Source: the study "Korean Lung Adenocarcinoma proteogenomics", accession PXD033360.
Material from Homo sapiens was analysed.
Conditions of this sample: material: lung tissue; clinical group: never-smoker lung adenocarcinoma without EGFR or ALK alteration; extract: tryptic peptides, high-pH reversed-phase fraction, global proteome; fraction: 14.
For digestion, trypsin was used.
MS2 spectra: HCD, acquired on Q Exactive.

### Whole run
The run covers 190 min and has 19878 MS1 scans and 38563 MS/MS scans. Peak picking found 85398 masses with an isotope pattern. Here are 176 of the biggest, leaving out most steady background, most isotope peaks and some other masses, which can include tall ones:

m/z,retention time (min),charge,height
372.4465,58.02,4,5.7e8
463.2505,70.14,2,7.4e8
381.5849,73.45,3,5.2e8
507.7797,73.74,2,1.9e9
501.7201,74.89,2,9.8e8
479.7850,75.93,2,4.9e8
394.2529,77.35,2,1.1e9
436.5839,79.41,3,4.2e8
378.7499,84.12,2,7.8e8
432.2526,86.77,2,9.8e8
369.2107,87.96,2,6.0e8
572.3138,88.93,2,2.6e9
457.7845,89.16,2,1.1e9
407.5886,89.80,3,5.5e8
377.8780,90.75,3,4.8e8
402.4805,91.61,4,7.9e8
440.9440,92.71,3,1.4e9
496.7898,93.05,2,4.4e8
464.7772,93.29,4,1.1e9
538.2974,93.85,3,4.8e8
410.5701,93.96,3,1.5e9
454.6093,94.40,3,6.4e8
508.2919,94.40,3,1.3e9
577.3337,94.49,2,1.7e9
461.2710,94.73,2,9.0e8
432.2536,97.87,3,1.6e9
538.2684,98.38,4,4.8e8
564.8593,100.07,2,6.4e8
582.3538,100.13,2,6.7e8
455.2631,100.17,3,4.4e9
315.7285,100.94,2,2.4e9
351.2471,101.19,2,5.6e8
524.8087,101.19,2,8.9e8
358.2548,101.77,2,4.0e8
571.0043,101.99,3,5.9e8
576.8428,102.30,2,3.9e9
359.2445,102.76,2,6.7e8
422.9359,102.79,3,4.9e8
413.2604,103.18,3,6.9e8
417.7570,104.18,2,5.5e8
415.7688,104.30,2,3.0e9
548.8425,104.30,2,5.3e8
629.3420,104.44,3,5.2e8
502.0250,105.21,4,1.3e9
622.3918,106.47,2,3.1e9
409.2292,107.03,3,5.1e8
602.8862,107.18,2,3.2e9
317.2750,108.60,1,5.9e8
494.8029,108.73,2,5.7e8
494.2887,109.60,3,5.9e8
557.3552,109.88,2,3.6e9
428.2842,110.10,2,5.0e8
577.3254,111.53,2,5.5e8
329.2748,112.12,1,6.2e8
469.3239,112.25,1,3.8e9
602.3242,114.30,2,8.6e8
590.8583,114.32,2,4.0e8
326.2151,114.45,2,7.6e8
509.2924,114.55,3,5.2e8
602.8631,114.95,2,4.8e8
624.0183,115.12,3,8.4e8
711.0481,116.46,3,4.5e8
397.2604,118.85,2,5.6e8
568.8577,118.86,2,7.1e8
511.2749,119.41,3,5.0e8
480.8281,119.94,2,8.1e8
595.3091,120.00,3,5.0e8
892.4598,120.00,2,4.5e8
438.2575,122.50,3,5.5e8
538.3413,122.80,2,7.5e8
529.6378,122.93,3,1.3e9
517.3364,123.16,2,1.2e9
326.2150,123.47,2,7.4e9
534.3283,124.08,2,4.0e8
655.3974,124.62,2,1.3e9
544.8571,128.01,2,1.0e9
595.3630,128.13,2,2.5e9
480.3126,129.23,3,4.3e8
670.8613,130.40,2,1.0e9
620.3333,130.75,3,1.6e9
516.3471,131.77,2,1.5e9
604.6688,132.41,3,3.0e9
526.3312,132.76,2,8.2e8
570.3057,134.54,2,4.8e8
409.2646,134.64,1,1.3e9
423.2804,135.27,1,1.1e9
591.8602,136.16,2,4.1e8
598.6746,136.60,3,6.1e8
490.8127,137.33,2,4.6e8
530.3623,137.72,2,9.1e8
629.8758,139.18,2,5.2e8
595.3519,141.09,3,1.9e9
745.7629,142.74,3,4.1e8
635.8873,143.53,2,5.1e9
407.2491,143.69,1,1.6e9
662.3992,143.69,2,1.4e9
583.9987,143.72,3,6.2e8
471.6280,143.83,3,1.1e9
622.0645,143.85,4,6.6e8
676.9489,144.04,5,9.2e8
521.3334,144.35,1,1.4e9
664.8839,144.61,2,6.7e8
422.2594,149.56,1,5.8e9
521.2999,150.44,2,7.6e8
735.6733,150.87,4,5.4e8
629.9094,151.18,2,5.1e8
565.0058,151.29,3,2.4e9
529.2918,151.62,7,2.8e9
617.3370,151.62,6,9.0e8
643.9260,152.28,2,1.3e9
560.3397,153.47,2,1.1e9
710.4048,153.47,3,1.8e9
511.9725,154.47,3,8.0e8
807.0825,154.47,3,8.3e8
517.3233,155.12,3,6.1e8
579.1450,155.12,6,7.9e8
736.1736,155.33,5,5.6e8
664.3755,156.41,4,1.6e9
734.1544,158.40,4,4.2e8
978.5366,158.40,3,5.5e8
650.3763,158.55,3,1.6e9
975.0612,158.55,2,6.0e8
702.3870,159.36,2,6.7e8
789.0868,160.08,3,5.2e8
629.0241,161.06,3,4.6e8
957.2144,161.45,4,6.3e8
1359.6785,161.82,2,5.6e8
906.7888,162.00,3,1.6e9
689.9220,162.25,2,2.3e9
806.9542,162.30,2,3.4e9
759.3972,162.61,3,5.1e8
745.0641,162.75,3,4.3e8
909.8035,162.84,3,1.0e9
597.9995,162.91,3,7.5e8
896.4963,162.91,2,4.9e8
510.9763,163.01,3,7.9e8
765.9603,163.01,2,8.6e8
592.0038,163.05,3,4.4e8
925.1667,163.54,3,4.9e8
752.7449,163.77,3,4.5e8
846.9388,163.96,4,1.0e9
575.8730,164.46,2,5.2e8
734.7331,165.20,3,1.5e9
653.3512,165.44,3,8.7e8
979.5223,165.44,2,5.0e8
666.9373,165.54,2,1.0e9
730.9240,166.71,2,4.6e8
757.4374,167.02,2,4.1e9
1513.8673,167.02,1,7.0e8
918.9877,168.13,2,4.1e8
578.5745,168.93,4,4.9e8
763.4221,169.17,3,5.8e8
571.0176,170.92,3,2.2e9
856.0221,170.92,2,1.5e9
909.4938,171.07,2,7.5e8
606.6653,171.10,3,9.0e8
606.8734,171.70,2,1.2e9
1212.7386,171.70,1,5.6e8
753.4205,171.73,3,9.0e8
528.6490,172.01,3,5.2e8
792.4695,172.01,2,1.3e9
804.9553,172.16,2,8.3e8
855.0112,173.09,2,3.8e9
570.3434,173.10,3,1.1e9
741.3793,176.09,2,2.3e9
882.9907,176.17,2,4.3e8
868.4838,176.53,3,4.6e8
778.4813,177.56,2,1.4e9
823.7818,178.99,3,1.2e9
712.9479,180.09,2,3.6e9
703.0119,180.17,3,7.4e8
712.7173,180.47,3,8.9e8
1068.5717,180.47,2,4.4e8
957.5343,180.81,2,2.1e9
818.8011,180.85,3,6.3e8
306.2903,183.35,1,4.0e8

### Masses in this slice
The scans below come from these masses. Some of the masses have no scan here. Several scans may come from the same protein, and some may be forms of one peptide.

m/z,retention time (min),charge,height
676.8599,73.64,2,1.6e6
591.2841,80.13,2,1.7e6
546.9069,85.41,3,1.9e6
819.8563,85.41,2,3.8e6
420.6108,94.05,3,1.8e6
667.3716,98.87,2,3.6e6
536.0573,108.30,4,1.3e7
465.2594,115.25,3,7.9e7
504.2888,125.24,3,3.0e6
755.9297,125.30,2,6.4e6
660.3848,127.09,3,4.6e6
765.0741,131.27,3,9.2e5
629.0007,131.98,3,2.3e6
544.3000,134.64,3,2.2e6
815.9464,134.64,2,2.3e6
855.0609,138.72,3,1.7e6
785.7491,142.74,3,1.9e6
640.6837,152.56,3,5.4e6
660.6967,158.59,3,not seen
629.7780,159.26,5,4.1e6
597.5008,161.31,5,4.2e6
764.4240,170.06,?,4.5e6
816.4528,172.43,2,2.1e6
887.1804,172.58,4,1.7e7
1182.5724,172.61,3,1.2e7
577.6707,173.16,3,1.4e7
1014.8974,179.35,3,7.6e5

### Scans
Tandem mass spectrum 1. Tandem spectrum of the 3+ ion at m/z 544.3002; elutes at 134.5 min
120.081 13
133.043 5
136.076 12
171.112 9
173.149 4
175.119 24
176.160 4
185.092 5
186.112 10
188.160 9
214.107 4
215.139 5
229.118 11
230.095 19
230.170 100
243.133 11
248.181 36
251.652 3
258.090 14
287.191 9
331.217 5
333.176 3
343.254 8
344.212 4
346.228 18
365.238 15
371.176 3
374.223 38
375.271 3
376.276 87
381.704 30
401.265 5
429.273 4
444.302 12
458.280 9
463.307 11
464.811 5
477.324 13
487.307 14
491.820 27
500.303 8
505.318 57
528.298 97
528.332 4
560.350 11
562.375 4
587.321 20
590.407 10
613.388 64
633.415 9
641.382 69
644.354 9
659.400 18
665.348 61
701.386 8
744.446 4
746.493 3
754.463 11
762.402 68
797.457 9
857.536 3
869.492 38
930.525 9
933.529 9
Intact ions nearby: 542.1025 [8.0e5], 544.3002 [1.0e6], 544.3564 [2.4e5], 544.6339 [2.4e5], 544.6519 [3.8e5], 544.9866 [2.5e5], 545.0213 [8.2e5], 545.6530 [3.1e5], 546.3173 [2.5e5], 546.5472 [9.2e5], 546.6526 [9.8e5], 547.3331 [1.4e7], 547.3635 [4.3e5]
Likeliest peptide: (+229.16)-GSPGLLDPC(+57.02)EK(+229.16)
Probability correct: 0.99
From: Zinc finger RNA-binding protein (ZFR, Q96KR1)
What each peak is: 133.043 is Imm-C(cam), 171.112 is int. GL, 185.092 is int. SP, 229.118 is int. LD, 230.095 is int. PC(+57.02)-28, 230.170 is whole tag, 258.090 is int. PC(+57.02), 287.191 is b1, 333.176 is y3^2, 346.228 is a2, 374.223 is b2, 376.276 is y1, 381.704 is y4^2, 487.307 is y2-18, 500.303 is a4, 505.318 is y2, 528.298 is b4, 613.388 is a5, 641.382 is b5, 665.348 is y3, 754.463 is b6, 762.402 is y4, 869.492 is b7

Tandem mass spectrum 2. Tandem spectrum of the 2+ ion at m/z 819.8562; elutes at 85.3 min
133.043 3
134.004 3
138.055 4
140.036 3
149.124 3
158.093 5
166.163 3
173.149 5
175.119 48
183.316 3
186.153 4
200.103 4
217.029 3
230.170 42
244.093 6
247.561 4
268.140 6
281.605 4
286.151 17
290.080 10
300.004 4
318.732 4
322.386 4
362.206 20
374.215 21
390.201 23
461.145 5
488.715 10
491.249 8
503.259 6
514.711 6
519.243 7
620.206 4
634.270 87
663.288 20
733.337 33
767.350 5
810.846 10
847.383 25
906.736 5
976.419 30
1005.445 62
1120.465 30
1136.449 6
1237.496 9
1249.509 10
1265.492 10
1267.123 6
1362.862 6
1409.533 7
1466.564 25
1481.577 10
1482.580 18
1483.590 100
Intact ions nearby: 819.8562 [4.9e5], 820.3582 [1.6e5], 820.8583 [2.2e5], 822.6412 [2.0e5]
Likeliest peptide: (+229.16)-C(+57.02)EDVNEC(+57.02)EAQR
Probability correct: 0.99
From: Fibulin-2 (FBLN2, P98095)
What each peak is: 133.043 is Imm-C(cam), 158.093 is y1-17, 175.119 is y1, 200.103 is int. AQ, 230.170 is whole tag, 244.093 is int. NE, 286.151 is y2-17, 290.080 is int. EC(+57.02), 362.206 is a1, 374.215 is y3, 390.201 is b1, 491.249 is a2, 503.259 is y4, 519.243 is b2, 634.270 is b3, 663.288 is y5, 733.337 is b4, 810.846 is p-18^2, 847.383 is b5, 976.419 is b6, 1005.445 is y8, 1120.465 is y9, 1136.449 is b7, 1237.496 is a8, 1249.509 is y10, 1265.492 is b8

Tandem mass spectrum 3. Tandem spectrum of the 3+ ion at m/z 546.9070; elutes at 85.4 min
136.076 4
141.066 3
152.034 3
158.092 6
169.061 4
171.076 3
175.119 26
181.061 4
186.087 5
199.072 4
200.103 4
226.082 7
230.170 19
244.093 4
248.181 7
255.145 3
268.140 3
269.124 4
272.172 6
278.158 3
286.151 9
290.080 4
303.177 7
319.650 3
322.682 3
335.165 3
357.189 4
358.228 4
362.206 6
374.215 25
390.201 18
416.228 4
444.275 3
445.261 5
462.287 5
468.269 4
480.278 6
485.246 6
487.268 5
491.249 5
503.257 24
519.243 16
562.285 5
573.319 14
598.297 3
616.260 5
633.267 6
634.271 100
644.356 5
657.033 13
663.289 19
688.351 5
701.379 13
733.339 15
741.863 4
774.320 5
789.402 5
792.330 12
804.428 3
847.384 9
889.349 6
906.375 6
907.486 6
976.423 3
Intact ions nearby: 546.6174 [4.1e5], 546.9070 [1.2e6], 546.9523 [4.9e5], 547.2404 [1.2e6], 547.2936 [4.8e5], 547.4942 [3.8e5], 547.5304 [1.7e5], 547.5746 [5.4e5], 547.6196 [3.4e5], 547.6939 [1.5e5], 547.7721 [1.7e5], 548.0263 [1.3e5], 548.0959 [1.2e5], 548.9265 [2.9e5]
The same neutral mass as scan 2, at another charge and at about the same time. The peaks in common include that scan's b3, b4, b5, b6, y1, y3, y4 and y5.
Likeliest peptide: (+229.16)-C(+57.02)EDVNEC(+57.02)EAQR
Probability correct: 0.99
From: Fibulin-2 (FBLN2, P98095)
What each peak is: 158.092 is y1-17, 175.119 is y1, 200.103 is int. AQ, 226.082 is int. NE-18, 230.170 is whole tag, 244.093 is int. NE, 286.151 is y2-17, 290.080 is int. EC(+57.02), 303.177 is y2, 357.189 is y3-17, 362.206 is a1, 374.215 is y3, 390.201 is b1, 485.246 is y4-18, 491.249 is a2, 503.257 is y4, 519.243 is b2, 616.260 is b3-18, 634.271 is b3, 663.289 is y5, 733.339 is b4, 774.320 is y6-18, 792.330 is y6, 847.384 is b5, 889.349 is y7-17, 906.375 is y7, 976.423 is b6

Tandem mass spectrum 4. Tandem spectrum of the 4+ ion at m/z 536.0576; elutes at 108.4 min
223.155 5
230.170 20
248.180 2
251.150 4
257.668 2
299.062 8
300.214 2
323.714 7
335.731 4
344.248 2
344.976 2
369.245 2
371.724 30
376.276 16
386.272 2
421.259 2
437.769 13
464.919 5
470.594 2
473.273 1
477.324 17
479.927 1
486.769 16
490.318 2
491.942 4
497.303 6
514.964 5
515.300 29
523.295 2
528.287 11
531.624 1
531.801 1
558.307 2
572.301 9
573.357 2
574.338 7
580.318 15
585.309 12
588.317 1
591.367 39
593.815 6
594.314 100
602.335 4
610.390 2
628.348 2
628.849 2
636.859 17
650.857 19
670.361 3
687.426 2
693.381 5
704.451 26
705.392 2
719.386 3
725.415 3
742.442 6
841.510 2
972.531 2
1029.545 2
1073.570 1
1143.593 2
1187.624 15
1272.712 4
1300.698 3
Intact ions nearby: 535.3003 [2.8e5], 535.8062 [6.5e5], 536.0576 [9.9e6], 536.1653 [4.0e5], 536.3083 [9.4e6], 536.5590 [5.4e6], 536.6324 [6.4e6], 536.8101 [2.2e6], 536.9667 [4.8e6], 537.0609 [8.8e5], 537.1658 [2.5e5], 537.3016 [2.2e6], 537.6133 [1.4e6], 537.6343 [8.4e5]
Likeliest peptide: (+229.16)-RQLDTETNLHLNTK(+229.16)
Probability correct: 0.99
From: Nucleoprotein TPR (TPR, P12270)
What each peak is: 223.155 is int. LH-28, 230.170 is whole tag, 251.150 is int. LH, 257.668 is b2^2, 371.724 is b4^2, 376.276 is y1, 386.272 is b1, 421.259 is y5^2, 477.324 is y2, 479.927 is b10^3, 486.769 is b6^2, 497.303 is b2-17, 528.287 is b7-18^2, 531.801 is p-17^4, 573.357 is y3-18, 574.338 is y3-17, 585.309 is b8-18^2, 591.367 is y3, 594.314 is b8^2, 610.390 is b3-17, 650.857 is b9^2, 687.426 is y4-17, 704.451 is y4, 719.386 is b10^2, 725.415 is b4-17, 742.442 is b4, 841.510 is y5, 972.531 is b6, 1073.570 is b7, 1187.624 is b8, 1272.712 is a9, 1300.698 is b9

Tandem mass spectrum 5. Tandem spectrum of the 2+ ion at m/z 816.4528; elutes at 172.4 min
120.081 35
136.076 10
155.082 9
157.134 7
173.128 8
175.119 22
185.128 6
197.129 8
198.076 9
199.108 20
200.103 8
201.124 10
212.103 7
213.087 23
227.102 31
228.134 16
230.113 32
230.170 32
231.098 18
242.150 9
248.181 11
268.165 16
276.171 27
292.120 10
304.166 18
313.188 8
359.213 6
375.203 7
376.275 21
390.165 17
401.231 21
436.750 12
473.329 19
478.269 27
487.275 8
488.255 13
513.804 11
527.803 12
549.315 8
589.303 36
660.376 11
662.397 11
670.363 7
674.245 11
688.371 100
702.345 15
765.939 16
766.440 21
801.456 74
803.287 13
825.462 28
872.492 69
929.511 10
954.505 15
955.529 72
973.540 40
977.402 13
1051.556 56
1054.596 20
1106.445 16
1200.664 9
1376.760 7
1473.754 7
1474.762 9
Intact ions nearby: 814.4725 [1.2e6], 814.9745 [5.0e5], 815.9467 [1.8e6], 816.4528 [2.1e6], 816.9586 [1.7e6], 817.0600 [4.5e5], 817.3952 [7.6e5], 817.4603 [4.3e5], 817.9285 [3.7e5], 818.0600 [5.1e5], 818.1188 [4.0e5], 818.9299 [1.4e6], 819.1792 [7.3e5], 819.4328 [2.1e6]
Likeliest peptide: (+229.16)-EETVLATVQALQT
Probability correct: 0.99
From: Dolichyl-diphosphooligosaccharide--protein glycosyltransferase subunit 2 (RPN2, P04844)
What each peak is: 230.113 is y2-18, 230.170 is whole tag, 231.098 is y2-17, 313.188 is int. QAL, 359.213 is b1, 488.255 is b2, 589.303 is b3, 660.376 is a4, 670.363 is b4-18, 688.371 is b4, 801.456 is b5, 872.492 is b6, 955.529 is b7-18, 973.540 is b7, 1054.596 is b8-18, 1200.664 is b9

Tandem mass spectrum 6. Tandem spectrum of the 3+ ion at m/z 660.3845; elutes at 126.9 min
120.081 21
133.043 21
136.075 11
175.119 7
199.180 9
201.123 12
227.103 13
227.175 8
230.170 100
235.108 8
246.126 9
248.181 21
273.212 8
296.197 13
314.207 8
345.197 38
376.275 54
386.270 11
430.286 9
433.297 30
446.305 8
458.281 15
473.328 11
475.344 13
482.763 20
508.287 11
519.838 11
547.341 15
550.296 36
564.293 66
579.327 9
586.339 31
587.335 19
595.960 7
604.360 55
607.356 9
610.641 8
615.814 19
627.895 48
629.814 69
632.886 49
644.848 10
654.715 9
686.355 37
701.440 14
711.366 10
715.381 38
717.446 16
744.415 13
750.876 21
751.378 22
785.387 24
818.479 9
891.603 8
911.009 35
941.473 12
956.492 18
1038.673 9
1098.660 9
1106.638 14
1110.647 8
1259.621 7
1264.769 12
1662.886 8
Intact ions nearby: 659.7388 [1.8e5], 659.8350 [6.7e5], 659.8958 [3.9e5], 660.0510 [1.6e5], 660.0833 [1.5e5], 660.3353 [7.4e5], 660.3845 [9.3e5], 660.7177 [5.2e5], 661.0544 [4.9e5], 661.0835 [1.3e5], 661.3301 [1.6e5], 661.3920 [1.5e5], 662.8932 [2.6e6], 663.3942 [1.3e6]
Likeliest peptide: (+229.16)-DLQEPEFSAK(+229.16)K(+229.16)
Probability correct: 0.99
From: Histamine N-methyltransferase (HNMT, P50135)
What each peak is: 120.081 is Imm-F, 230.170 is whole tag, 345.197 is b1, 376.275 is y1, 430.286 is a2, 446.305 is y4^2, 458.281 is b2, 519.838 is y5^2, 586.339 is b3, 632.886 is y7^2, 654.715 is p-17^3, 715.381 is b4, 891.603 is y4, 941.473 is b6, 1038.673 is y5, 1264.769 is y7

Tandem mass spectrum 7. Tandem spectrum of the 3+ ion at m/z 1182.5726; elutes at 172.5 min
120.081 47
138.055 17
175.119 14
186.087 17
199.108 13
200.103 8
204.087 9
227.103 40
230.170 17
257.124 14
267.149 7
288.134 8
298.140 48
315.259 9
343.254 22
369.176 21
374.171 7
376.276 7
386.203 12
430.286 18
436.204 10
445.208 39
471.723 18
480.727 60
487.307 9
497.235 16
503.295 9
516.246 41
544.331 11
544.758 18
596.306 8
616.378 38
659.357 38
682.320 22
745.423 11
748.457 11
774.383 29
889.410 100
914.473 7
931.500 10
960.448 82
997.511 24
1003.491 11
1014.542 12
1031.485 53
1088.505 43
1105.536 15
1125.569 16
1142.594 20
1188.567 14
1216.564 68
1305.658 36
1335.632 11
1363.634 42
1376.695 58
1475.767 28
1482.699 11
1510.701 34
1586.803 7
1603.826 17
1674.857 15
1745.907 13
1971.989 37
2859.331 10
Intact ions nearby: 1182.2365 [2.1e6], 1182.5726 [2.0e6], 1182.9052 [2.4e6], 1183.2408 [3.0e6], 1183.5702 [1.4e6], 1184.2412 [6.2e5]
Likeliest peptide: (+229.16)-LSGGDDDAAGQFFPEAAQVAYQM(+15.99)WELSAVAR
Probability correct: 0.90
From: Annexin A6 (ANXA6, P08133)
What each peak is: 120.081 is Imm-F, 175.119 is y1, 186.087 is int. GQ, 199.108 is int. PE-28, 200.103 is int. AQ, 227.103 is int. PE, 230.170 is whole tag, 257.124 is int. AGQ, 298.140 is int. PEA, 315.259 is a1, 343.254 is b1, 369.176 is int. PEAA, 374.171 is int. FPE, 430.286 is b2, 445.208 is int. FPEA, 487.307 is b3, 497.235 is int. PEAAQ, 503.295 is y5, 516.246 is int. WELS, 544.331 is b4, 596.306 is int. PEAAQV, 616.378 is y6, 659.357 is b5, 745.423 is y7, 774.383 is b6, 889.410 is b7, 914.473 is y8-17, 931.500 is y8, 960.448 is b8, 1003.491 is a9, 1014.542 is y9-64, 1031.485 is b9, 1088.505 is b10, 1142.594 is y10-64, 1188.567 is a11, 1216.564 is b11, 1305.658 is y11-64, 1335.632 is a12, 1363.634 is b12, 1376.695 is y12-64, 1475.767 is y13-64, 1482.699 is a13, 1510.701 is b13, 1603.826 is y14-64, 1674.857 is y15-64, 1745.907 is y16-64, 1971.989 is y18-64

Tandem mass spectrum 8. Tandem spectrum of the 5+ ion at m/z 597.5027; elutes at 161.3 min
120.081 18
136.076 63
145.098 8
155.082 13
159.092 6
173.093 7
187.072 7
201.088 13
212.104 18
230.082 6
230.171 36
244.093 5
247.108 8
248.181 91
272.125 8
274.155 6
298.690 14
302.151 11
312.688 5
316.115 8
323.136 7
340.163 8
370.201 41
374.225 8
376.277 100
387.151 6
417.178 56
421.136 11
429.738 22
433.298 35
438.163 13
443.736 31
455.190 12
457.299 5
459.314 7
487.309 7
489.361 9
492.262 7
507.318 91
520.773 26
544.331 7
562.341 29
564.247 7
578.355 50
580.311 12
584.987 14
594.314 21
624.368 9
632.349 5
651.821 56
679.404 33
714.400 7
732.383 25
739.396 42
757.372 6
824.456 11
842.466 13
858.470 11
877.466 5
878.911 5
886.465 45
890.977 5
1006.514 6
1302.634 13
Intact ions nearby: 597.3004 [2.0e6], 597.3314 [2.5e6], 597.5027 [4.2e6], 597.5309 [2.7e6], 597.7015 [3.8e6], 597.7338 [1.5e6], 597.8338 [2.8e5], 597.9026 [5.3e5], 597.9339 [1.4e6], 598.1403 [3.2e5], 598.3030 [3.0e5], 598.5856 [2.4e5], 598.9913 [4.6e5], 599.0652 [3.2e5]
Likeliest peptide: (+229.16)-GSIHDFPGFDPNQDAEALYTAMK(+229.16) picked at isotope +1
Probability correct: 0.99
From: Annexin A6 (ANXA6, P08133)
What each peak is: 120.081 is Imm-F, 136.076 is Imm-Y, 145.098 is int. TA-28, 155.082 is int. PG, 173.093 is int. TA, 187.072 is int. DA, 201.088 is int. AE, 212.104 is int. PN, 230.171 is whole tag, 244.093 is int. QD, 272.125 is int. AEA, 302.151 is int. FPG, 312.688 is b4^2, 316.115 is int. DAE, 340.163 is int. PNQ, 370.201 is b5^2, 374.225 is b2, 376.277 is y1, 387.151 is int. DAEA, 417.178 is int. DFPG, 443.736 is b6^2, 455.190 is int. DPNQ, 459.314 is a3, 487.309 is b3, 492.262 is b7^2, 507.318 is y2, 520.773 is b8^2, 578.355 is y3, 624.368 is b4, 651.821 is b10^2, 679.404 is y4, 739.396 is b5, 757.372 is b12^2, 824.456 is y5-18, 842.466 is y5, 858.470 is a6, 878.911 is b14^2, 886.465 is b6, 1302.634 is b10

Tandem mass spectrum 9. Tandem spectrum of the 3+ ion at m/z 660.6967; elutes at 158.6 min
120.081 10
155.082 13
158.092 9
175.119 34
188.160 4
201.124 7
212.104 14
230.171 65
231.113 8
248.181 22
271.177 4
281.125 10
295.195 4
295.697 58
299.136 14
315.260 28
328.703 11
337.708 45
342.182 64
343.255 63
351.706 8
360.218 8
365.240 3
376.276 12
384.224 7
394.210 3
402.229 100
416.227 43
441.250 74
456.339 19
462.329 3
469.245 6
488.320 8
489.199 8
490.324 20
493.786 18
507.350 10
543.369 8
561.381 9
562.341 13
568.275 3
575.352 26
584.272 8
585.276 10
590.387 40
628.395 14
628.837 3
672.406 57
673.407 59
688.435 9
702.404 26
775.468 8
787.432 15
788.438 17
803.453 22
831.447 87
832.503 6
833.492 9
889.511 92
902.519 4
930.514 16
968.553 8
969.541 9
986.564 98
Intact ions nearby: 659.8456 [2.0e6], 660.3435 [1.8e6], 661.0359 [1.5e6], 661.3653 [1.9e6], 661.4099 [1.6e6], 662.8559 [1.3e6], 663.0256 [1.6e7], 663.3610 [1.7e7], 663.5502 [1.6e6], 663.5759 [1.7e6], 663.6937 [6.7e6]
Likeliest peptide: (+229.16)-IFM(+15.99)EEVPGGSLSSLLR
Probability correct: 0.99
From: Mitogen-activated protein kinase kinase kinase 6 (MAP3K6, O95382)
What each peak is: 120.081 is Imm-F, 158.092 is y1-17, 175.119 is y1, 212.104 is int. PGG, 230.171 is whole tag, 271.177 is y2-17, 299.136 is int. PGGS, 315.260 is a1, 343.255 is b1, 462.329 is a2, 488.320 is y4, 490.324 is b2, 493.786 is y10^2, 575.352 is y5, 688.435 is y6, 702.404 is b4-64, 775.468 is y7, 831.447 is b5-64, 889.511 is y9, 930.514 is b6-64, 968.553 is y10-18, 969.541 is y10-17, 986.564 is y10

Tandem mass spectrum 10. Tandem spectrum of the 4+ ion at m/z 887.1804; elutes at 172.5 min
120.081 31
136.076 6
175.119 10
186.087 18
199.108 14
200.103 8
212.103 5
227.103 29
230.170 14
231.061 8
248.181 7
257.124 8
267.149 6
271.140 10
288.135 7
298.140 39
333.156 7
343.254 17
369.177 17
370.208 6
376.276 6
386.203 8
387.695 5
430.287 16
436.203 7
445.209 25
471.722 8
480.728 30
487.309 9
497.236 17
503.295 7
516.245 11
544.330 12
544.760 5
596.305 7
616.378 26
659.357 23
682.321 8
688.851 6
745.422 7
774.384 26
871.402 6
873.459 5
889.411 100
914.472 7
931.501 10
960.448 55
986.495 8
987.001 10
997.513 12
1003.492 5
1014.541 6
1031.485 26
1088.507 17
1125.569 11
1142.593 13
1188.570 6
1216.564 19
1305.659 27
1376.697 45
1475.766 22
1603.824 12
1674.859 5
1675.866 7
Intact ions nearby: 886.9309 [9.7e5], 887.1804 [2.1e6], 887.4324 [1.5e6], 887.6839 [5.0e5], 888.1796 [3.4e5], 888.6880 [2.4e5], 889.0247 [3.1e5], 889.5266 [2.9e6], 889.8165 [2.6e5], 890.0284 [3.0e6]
The same neutral mass as scan 7, in a different charge state and at about the same time. The peaks in common include that scan's b9, b10, b11, y1, y5, y6, y7 and y8.
Likeliest peptide: (+229.16)-LSGGDDDAAGQFFPEAAQVAYQM(+15.99)WELSAVAR
Probability correct: 0.99
From: Annexin A6 (ANXA6, P08133)
What each peak is: 120.081 is Imm-F, 136.076 is Imm-Y, 175.119 is y1, 186.087 is int. GQ, 199.108 is int. PE-28, 200.103 is int. AQ, 227.103 is int. PE, 230.170 is whole tag, 231.061 is int. DD, 257.124 is int. AGQ, 271.140 is int. AAQ, 298.140 is int. PEA, 333.156 is int. GQF, 343.254 is b1, 369.177 is int. PEAA, 370.208 is int. AAQV, 430.287 is b2, 445.209 is int. FPEA, 487.309 is b3, 497.236 is int. PEAAQ, 503.295 is y5, 516.245 is int. WELS, 544.330 is b4, 596.305 is int. PEAAQV, 616.378 is y6, 659.357 is b5, 745.422 is y7, 774.384 is b6, 871.402 is b7-18, 889.411 is b7, 914.472 is y8-17, 931.501 is y8, 960.448 is b8, 1003.492 is a9, 1014.541 is y9-64, 1031.485 is b9, 1088.507 is b10, 1142.593 is y10-64, 1188.570 is a11, 1216.564 is b11, 1305.659 is y11-64, 1376.697 is y12-64, 1475.766 is y13-64, 1603.824 is y14-64, 1674.859 is y15-64, 1675.866 is y15-64 isotope

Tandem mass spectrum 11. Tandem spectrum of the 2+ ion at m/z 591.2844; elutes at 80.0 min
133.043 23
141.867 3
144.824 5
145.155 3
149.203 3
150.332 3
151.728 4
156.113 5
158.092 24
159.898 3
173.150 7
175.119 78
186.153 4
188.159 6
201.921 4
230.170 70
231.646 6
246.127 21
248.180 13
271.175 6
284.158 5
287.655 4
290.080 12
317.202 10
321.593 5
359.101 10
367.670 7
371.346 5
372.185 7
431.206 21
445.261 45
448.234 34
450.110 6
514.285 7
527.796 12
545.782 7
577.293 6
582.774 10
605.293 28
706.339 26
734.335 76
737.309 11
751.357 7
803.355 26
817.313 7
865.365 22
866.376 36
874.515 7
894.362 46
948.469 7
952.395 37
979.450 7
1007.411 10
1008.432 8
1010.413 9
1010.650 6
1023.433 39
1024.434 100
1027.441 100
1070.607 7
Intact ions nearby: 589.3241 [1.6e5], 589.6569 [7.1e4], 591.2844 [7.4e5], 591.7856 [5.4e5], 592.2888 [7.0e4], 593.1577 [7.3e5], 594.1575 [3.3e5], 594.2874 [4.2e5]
Likeliest peptide: (+229.16)-SQC(+57.02)EC(+57.02)LR
Probability correct: 0.99
From: Histone deacetylase 7 (HDAC7, Q8WUI4)
What each peak is: 133.043 is Imm-C(cam), 158.092 is y1-17, 175.119 is y1, 230.170 is whole tag, 271.175 is y2-17, 317.202 is b1, 431.206 is y3-17, 445.261 is b2, 448.234 is y3, 450.110 is int. C(+57.02)EC(+57.02), 577.293 is a3, 582.774 is p-17^2, 605.293 is b3, 706.339 is a4, 734.335 is b4, 737.309 is y5, 865.365 is y6, 866.376 is a5, 894.362 is b5

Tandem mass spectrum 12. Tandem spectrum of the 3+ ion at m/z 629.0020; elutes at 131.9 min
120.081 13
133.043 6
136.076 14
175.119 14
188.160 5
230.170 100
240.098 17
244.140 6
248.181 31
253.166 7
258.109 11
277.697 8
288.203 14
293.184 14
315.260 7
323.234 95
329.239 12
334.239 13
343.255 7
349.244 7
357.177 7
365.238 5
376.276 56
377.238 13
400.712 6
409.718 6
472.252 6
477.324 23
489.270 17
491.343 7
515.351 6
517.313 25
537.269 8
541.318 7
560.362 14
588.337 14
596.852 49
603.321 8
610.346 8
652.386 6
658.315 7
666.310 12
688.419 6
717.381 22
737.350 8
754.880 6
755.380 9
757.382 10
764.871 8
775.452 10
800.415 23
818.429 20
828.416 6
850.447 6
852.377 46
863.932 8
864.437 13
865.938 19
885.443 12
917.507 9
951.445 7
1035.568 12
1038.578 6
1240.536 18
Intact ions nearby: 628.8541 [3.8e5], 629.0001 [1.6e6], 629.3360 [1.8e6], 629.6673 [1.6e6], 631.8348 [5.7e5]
Likeliest peptide: (+229.16)-FC(+57.02)EADVSSDLRK(+229.16)
Probability correct: 0.99
From: Histone PARylation factor 1 (HPF1, Q9NWY4) (or a close relative)
What each peak is: 120.081 is Imm-F, 133.043 is Imm-C(cam), 230.170 is whole tag, 323.234 is y3^2, 349.244 is a1, 376.276 is y1, 377.238 is b1, 472.252 is int. SDLR, 515.351 is y2-17, 517.313 is y7^2, 537.269 is b2, 610.346 is y9^2, 666.310 is b3, 737.350 is b4, 754.880 is y11^2, 755.380 is y11^2 isotope, 852.377 is b5, 951.445 is b6, 1240.536 is b9

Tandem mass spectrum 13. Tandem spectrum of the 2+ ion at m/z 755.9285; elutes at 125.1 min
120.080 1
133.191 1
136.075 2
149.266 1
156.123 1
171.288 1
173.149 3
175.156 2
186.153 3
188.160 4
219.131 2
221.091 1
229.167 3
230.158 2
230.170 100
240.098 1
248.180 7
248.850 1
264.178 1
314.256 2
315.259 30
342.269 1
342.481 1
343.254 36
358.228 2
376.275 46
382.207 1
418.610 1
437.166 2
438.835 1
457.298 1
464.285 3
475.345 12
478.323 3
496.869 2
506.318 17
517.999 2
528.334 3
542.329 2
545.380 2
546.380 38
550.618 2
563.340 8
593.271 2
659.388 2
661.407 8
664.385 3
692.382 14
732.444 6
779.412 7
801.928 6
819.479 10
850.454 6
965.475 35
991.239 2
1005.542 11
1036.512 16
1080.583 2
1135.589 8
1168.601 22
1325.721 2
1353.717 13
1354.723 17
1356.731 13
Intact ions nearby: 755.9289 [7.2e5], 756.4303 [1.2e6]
Likeliest peptide: (+229.16)-IYGESADAVK(+229.16)
Probability correct: 0.99
From: RNA-binding protein FXR1 (FXR1, P51114)
What each peak is: 136.075 is Imm-Y, 221.091 is int. YG, 230.170 is whole tag, 315.259 is a1, 343.254 is b1, 376.275 is y1, 437.166 is int. YGES, 475.345 is y2, 478.323 is a2, 506.318 is b2, 546.380 is y3, 563.340 is b3, 661.407 is y4, 664.385 is a4, 692.382 is b4, 732.444 is y5, 779.412 is b5, 819.479 is y6, 850.454 is b6, 965.475 is b7, 1005.542 is y8, 1036.512 is b8, 1135.589 is b9, 1168.601 is y9

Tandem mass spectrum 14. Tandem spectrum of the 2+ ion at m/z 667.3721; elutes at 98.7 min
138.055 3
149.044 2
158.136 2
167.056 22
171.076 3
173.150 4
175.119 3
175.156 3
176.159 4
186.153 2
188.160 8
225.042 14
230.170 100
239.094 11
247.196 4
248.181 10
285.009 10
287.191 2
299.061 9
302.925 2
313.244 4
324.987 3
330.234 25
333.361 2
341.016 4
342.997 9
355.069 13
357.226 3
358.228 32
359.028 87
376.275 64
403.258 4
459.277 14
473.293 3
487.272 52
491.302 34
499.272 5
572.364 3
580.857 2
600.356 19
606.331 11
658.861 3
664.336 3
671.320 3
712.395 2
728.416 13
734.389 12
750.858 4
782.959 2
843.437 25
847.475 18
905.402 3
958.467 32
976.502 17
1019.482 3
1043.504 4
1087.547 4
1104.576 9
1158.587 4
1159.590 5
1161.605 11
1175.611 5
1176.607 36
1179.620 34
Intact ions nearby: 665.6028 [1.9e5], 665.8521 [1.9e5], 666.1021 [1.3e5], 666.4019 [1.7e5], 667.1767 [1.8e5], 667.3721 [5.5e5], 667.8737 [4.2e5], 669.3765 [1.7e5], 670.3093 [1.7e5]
Likeliest peptide: (+229.16)-QELQDDK(+229.16)
Probability correct: 0.99
From: Nucleoprotein TPR (TPR, P12270)
What each peak is: 230.170 is whole tag, 330.234 is a1, 358.228 is b1, 376.275 is y1, 459.277 is a2, 473.293 is y2-18, 487.272 is b2, 491.302 is y2, 572.364 is a3, 600.356 is b3, 606.331 is y3, 658.861 is p-17^2, 728.416 is b4, 734.389 is y4, 843.437 is b5, 847.475 is y5, 958.467 is b6

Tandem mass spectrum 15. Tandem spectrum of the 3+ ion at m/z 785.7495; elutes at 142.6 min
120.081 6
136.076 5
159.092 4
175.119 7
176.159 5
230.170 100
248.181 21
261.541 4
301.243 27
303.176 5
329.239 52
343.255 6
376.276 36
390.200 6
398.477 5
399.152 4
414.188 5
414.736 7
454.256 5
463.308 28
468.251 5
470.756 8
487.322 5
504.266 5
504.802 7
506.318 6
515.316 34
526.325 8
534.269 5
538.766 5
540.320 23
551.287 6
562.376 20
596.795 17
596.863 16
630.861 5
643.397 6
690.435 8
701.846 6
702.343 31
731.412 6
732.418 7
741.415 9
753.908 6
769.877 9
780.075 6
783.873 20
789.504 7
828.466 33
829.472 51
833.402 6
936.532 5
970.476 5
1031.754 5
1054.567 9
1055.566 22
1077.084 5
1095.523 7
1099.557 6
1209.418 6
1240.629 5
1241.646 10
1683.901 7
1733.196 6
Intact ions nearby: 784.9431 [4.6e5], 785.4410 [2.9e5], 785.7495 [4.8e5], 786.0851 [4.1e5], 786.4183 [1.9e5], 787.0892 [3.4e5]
Likeliest peptide: (+229.16)-C(+57.02)LRFEC(+57.02)PPNYVQVSK(+229.16)
Probability correct: 0.99
From: Fibulin-2 (FBLN2, P98095)
What each peak is: 120.081 is Imm-F, 136.076 is Imm-Y, 230.170 is whole tag, 376.276 is y1, 390.200 is b1, 463.308 is y2, 468.251 is b5^2, 562.376 is y3, 596.795 is b7^2, 630.861 is y9^2, 690.435 is y4, 702.343 is b9^2, 780.075 is p-17^3, 783.873 is b10^2, 789.504 is y5, 833.402 is b11^2, 1095.523 is b6

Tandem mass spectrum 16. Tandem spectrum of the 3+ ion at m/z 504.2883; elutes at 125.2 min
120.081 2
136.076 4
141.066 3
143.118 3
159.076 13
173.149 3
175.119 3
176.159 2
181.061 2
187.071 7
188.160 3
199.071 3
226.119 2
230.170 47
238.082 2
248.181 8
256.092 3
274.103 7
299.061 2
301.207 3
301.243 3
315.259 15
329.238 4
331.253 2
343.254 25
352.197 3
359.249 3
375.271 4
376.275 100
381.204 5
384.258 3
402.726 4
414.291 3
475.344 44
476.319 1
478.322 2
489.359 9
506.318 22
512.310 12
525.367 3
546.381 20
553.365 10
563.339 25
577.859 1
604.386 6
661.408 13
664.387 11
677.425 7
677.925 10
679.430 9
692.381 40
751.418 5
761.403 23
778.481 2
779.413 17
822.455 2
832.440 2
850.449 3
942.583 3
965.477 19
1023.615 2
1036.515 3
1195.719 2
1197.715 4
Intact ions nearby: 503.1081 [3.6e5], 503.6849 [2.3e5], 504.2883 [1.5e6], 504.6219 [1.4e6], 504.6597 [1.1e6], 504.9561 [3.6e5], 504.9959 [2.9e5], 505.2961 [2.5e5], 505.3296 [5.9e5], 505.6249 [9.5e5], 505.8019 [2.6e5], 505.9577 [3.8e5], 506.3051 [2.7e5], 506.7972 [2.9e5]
Same neutral mass as scan 13, in a different charge state and at about the same time. The peaks in common include that scan's b5, b6, b7, b8, y1, y2, y3 and y4.
Likeliest peptide: (+229.16)-IYGESADAVK(+229.16)
Probability correct: 0.99
From: RNA-binding protein FXR1 (FXR1, P51114)
What each peak is: 136.076 is Imm-Y, 141.066 is int. SA-18, 159.076 is int. SA, 187.071 is int. GE, 230.170 is whole tag, 256.092 is int. GES-18, 274.103 is int. GES, 315.259 is a1, 343.254 is b1, 359.249 is y1-17, 376.275 is y1, 475.344 is y2, 478.322 is a2, 506.318 is b2, 546.381 is y3, 563.339 is b3, 661.408 is y4, 664.387 is a4, 692.381 is b4, 751.418 is a5, 761.403 is b5-18, 779.413 is b5, 822.455 is a6, 832.440 is b6-18, 850.449 is b6, 965.477 is b7, 1036.515 is b8

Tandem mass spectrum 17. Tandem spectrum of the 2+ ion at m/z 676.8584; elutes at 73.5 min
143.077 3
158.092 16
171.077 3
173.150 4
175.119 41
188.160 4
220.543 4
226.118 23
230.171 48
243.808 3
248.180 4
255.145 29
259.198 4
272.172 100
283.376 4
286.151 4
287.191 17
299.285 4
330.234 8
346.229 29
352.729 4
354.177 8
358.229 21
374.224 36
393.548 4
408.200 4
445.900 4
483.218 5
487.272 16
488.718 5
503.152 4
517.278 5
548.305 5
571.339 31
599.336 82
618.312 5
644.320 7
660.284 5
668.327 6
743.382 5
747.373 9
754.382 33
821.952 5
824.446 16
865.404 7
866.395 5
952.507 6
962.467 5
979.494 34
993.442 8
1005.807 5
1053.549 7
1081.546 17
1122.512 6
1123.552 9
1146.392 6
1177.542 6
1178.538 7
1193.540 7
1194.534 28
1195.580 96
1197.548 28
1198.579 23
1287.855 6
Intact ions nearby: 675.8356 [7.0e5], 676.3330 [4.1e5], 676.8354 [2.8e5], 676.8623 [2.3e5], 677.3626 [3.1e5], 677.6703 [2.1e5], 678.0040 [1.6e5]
Likeliest peptide: (+229.16)-GSPQPQQEPR
Probability correct: 0.99
From: Protein transport protein Sec16B (SEC16B, Q96JE7)
What each peak is: 158.092 is y1-17, 175.119 is y1, 226.118 is int. PQ, 230.171 is whole tag, 255.145 is y2-17, 259.198 is a1, 272.172 is y2, 287.191 is b1, 346.229 is a2, 354.177 is int. QPQ, 374.224 is b2, 483.218 is int. PQQE, 571.339 is a4, 599.336 is b4, 754.382 is y6, 824.446 is b6, 952.507 is b7, 962.467 is y8-17, 979.494 is y8, 1053.549 is a8, 1081.546 is b8

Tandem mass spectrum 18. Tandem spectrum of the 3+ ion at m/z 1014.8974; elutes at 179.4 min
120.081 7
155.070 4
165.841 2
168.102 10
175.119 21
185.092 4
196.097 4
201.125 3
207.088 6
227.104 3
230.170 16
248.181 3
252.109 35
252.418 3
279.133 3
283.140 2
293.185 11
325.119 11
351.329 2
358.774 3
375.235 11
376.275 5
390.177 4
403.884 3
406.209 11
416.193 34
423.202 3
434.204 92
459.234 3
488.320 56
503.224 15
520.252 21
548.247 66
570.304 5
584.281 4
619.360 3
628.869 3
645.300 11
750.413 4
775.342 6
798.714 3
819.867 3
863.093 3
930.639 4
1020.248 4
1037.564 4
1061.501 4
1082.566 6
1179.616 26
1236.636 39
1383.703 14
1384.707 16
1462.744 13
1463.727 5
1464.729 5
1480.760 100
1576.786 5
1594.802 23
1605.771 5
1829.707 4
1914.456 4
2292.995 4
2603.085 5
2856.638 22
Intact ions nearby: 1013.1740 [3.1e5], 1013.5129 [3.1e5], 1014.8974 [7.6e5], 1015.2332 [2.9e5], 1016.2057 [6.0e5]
Likeliest peptide: unknown

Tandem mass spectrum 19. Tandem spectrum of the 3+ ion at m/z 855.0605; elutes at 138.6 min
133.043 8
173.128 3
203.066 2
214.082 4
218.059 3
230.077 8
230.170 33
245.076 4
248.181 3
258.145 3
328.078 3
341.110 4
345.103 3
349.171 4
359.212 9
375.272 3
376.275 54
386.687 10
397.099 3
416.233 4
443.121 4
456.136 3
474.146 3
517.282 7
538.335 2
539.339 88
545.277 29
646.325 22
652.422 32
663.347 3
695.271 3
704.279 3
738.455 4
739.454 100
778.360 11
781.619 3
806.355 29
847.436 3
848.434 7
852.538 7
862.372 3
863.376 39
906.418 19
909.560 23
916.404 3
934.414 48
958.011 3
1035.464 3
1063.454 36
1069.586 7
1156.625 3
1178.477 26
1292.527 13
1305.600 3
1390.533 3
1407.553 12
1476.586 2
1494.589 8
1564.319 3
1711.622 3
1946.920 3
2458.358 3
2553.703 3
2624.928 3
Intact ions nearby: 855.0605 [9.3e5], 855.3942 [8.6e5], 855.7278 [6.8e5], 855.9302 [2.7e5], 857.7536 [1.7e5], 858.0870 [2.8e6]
Likeliest peptide: (+229.16)-EGETC(+57.02)GAEDNDSC(+57.02)GISLYK(+229.16)
Probability correct: 0.99
From: Fibulin-2 (FBLN2, P98095)
What each peak is: 133.043 is Imm-C(cam), 203.066 is int. DS, 218.059 is int. C(+57.02)G, 230.077 is int. DN, 230.170 is whole tag, 245.076 is int. ED, 258.145 is int. GIS, 345.103 is int. DND, 359.212 is b1, 376.275 is y1, 416.233 is b2, 474.146 is int. EDND, 517.282 is a3, 539.339 is y2, 545.277 is b3, 646.325 is b4, 652.422 is y3, 739.454 is y4, 778.360 is a5, 806.355 is b5, 852.538 is y5, 863.376 is b6, 906.418 is a7, 909.560 is y6, 916.404 is b7-18, 934.414 is b7, 1035.464 is a8, 1063.454 is b8, 1069.586 is y7, 1156.625 is y8, 1178.477 is b9, 1292.527 is b10, 1390.533 is b11-17, 1407.553 is b11, 1476.586 is b12-18, 1494.589 is b12, 1711.622 is b14

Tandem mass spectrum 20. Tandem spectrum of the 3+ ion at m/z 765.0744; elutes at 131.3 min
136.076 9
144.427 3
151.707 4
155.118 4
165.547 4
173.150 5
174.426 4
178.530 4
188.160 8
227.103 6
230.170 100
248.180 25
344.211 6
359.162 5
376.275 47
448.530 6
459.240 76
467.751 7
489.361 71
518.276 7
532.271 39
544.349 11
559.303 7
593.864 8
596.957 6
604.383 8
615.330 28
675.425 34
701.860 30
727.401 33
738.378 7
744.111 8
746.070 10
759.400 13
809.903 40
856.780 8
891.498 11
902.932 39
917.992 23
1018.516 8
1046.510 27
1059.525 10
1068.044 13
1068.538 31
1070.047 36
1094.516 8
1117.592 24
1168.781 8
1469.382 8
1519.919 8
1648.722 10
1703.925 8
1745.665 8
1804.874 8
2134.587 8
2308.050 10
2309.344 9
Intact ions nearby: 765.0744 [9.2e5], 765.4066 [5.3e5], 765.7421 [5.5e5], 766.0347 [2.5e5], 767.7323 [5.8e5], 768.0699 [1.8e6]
Likeliest peptide: (+229.16)-NDVGYRELPETDADLK(+229.16)
Probability correct: 0.99
From: Histone PARylation factor 1 (HPF1, Q9NWY4)
What each peak is: 136.076 is Imm-Y, 227.103 is int. PE, 230.170 is whole tag, 344.211 is b1, 376.275 is y1, 459.240 is b2, 467.751 is b6^2, 489.361 is y2, 532.271 is b7^2, 559.303 is y8^2, 604.383 is y3, 615.330 is b4, 675.425 is y4, 701.860 is b10^2, 759.400 is p-17^3, 809.903 is b12^2, 891.498 is y6, 902.932 is b14^2, 917.992 is y14^2, 1046.510 is b7-17, 1117.592 is y8, 1804.874 is b14

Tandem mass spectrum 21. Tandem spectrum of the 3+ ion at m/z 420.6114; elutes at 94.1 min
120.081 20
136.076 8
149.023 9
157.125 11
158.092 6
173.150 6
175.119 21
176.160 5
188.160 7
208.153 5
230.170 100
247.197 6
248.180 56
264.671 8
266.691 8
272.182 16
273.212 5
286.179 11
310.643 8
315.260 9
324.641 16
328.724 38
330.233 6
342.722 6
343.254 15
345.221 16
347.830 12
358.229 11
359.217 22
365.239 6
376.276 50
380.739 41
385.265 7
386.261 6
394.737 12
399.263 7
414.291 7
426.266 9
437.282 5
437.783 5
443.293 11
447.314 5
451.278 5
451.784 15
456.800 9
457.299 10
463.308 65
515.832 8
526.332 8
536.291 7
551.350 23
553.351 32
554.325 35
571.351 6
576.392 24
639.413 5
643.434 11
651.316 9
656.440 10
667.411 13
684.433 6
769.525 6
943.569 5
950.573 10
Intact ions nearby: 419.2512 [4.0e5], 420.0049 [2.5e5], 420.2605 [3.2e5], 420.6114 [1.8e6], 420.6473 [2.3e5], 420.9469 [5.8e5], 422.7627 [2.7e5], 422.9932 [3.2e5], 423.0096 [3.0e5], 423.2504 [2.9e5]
Likeliest peptide: (+229.16)-LNARISK(+229.16)
Probability correct: 0.70
Lower-ranked matches: something unlisted (prob. 0.30)
From: ELMO domain-containing protein 2 (ELMOD2, Q8IZ81), if the peptide is right
What each peak is: 230.170 is whole tag, 315.260 is a1, 342.722 is b4^2, 343.254 is b1, 376.276 is y1, 399.263 is b5^2, 457.299 is b2, 463.308 is y2, 576.392 is y3, 656.440 is a4, 667.411 is b4-17, 684.433 is b4

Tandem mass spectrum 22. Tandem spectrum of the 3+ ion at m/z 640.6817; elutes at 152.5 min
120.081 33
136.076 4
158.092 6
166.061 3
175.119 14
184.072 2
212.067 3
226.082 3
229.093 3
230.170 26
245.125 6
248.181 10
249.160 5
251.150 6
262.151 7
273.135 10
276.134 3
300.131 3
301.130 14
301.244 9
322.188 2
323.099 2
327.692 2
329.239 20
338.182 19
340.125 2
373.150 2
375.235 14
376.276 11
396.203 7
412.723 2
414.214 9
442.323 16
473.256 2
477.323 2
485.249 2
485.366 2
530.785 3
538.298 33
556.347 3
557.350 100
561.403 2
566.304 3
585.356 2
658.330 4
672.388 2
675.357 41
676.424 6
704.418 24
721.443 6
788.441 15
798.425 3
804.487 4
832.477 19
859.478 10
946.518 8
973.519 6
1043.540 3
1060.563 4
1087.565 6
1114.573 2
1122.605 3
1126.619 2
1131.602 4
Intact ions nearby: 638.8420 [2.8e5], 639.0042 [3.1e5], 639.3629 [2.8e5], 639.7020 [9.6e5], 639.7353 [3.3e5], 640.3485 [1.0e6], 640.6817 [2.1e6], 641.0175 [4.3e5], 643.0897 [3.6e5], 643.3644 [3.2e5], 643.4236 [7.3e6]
Likeliest peptide: (+229.16)-VLDFQNNAIHYISR picked at isotope +1
Probability correct: 0.99
From: CD180 antigen (CD180, Q99467)
What each peak is: 120.081 is Imm-F, 136.076 is Imm-Y, 158.092 is y1-17, 175.119 is y1, 229.093 is int. NN, 230.170 is whole tag, 245.125 is y2-17, 251.150 is int. IH, 262.151 is y2, 273.135 is int. HY-28, 276.134 is int. FQ, 300.131 is int. NNA, 301.130 is int. HY, 301.244 is a1, 322.188 is int. AIH, 329.239 is b1, 338.182 is y5^2, 375.235 is y3, 414.214 is int. IHY, 442.323 is b2, 485.249 is int. AIHY, 538.298 is y4, 557.350 is b3, 658.330 is y5-17, 675.357 is y5, 676.424 is a4, 704.418 is b4, 788.441 is y6, 804.487 is a5, 832.477 is b5, 859.478 is y7, 946.518 is b6, 973.519 is y8, 1043.540 is b7-17, 1060.563 is b7, 1087.565 is y9, 1114.573 is b8-17, 1131.602 is b8

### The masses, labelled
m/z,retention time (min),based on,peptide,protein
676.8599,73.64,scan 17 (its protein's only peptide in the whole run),(+229.16)-GSPQPQQEPR,SEC16B (rests on one peptide)
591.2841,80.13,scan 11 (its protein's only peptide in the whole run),(+229.16)-SQC(+57.02)EC(+57.02)LR,HDAC7 (rests on one peptide)
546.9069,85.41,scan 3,(+229.16)-C(+57.02)EDVNEC(+57.02)EAQR,FBLN2
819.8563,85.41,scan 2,(+229.16)-C(+57.02)EDVNEC(+57.02)EAQR,FBLN2
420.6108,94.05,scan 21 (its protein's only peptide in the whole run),(+229.16)-LNARISK(+229.16) (uncertain),"ELMOD2, if the peptide is right (rests on one peptide)"
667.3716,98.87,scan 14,(+229.16)-QELQDDK(+229.16),TPR
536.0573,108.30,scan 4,(+229.16)-RQLDTETNLHLNTK(+229.16),TPR
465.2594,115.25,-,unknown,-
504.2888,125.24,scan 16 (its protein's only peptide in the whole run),(+229.16)-IYGESADAVK(+229.16),FXR1 (rests on one peptide)
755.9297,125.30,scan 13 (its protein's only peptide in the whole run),(+229.16)-IYGESADAVK(+229.16),FXR1 (rests on one peptide)
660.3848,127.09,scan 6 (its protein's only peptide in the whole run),(+229.16)-DLQEPEFSAK(+229.16)K(+229.16),HNMT (rests on one peptide)
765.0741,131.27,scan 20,(+229.16)-NDVGYRELPETDADLK(+229.16),HPF1
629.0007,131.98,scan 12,(+229.16)-FC(+57.02)EADVSSDLRK(+229.16),HPF1 (or a close relative)
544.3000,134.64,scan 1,(+229.16)-GSPGLLDPC(+57.02)EK(+229.16),ZFR
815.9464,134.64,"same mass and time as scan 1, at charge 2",(+229.16)-GSPGLLDPC(+57.02)EK(+229.16),ZFR
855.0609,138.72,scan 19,(+229.16)-EGETC(+57.02)GAEDNDSC(+57.02)GISLYK(+229.16),FBLN2
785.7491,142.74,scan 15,(+229.16)-C(+57.02)LRFEC(+57.02)PPNYVQVSK(+229.16),FBLN2
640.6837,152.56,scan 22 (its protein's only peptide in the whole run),(+229.16)-VLDFQNNAIHYISR picked at isotope +1,CD180 (rests on one peptide)
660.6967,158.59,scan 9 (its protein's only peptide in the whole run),(+229.16)-IFM(+15.99)EEVPGGSLSSLLR,MAP3K6 (rests on one peptide)
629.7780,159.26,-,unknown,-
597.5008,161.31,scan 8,(+229.16)-GSIHDFPGFDPNQDAEALYTAMK(+229.16) picked at isotope +1,ANXA6
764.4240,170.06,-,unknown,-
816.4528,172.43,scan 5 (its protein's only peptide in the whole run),(+229.16)-EETVLATVQALQT,RPN2 (rests on one peptide)
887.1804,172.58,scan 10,(+229.16)-LSGGDDDAAGQFFPEAAQVAYQM(+15.99)WELSAVAR,ANXA6
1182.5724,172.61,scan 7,(+229.16)-LSGGDDDAAGQFFPEAAQVAYQM(+15.99)WELSAVAR,ANXA6
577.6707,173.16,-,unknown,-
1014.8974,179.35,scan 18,unknown,-

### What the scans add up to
- Scans 2, 3, 15 and 19: 3 peptides of Fibulin-2 (FBLN2, P98095). These scans cover residues 498-516, 941-951 and 1051-1065 of its 1184 residues.
- Scans 4 and 14: 2 peptides of Nucleoprotein TPR (TPR, P12270). These scans cover residues 878-891 and 1016-1022 of its 2363 residues.
- Scans 7, 8 and 10: 2 peptides of Annexin A6 (ANXA6, P08133). These scans cover residues 12-34 and 320-350 of its 673 residues.
- Scans 12 and 20: 2 peptides of Histone PARylation factor 1 (HPF1, Q9NWY4). These scans cover residues 28-39 and 234-249 of its 346 residues. 1 of the peptides could also come from a close relative.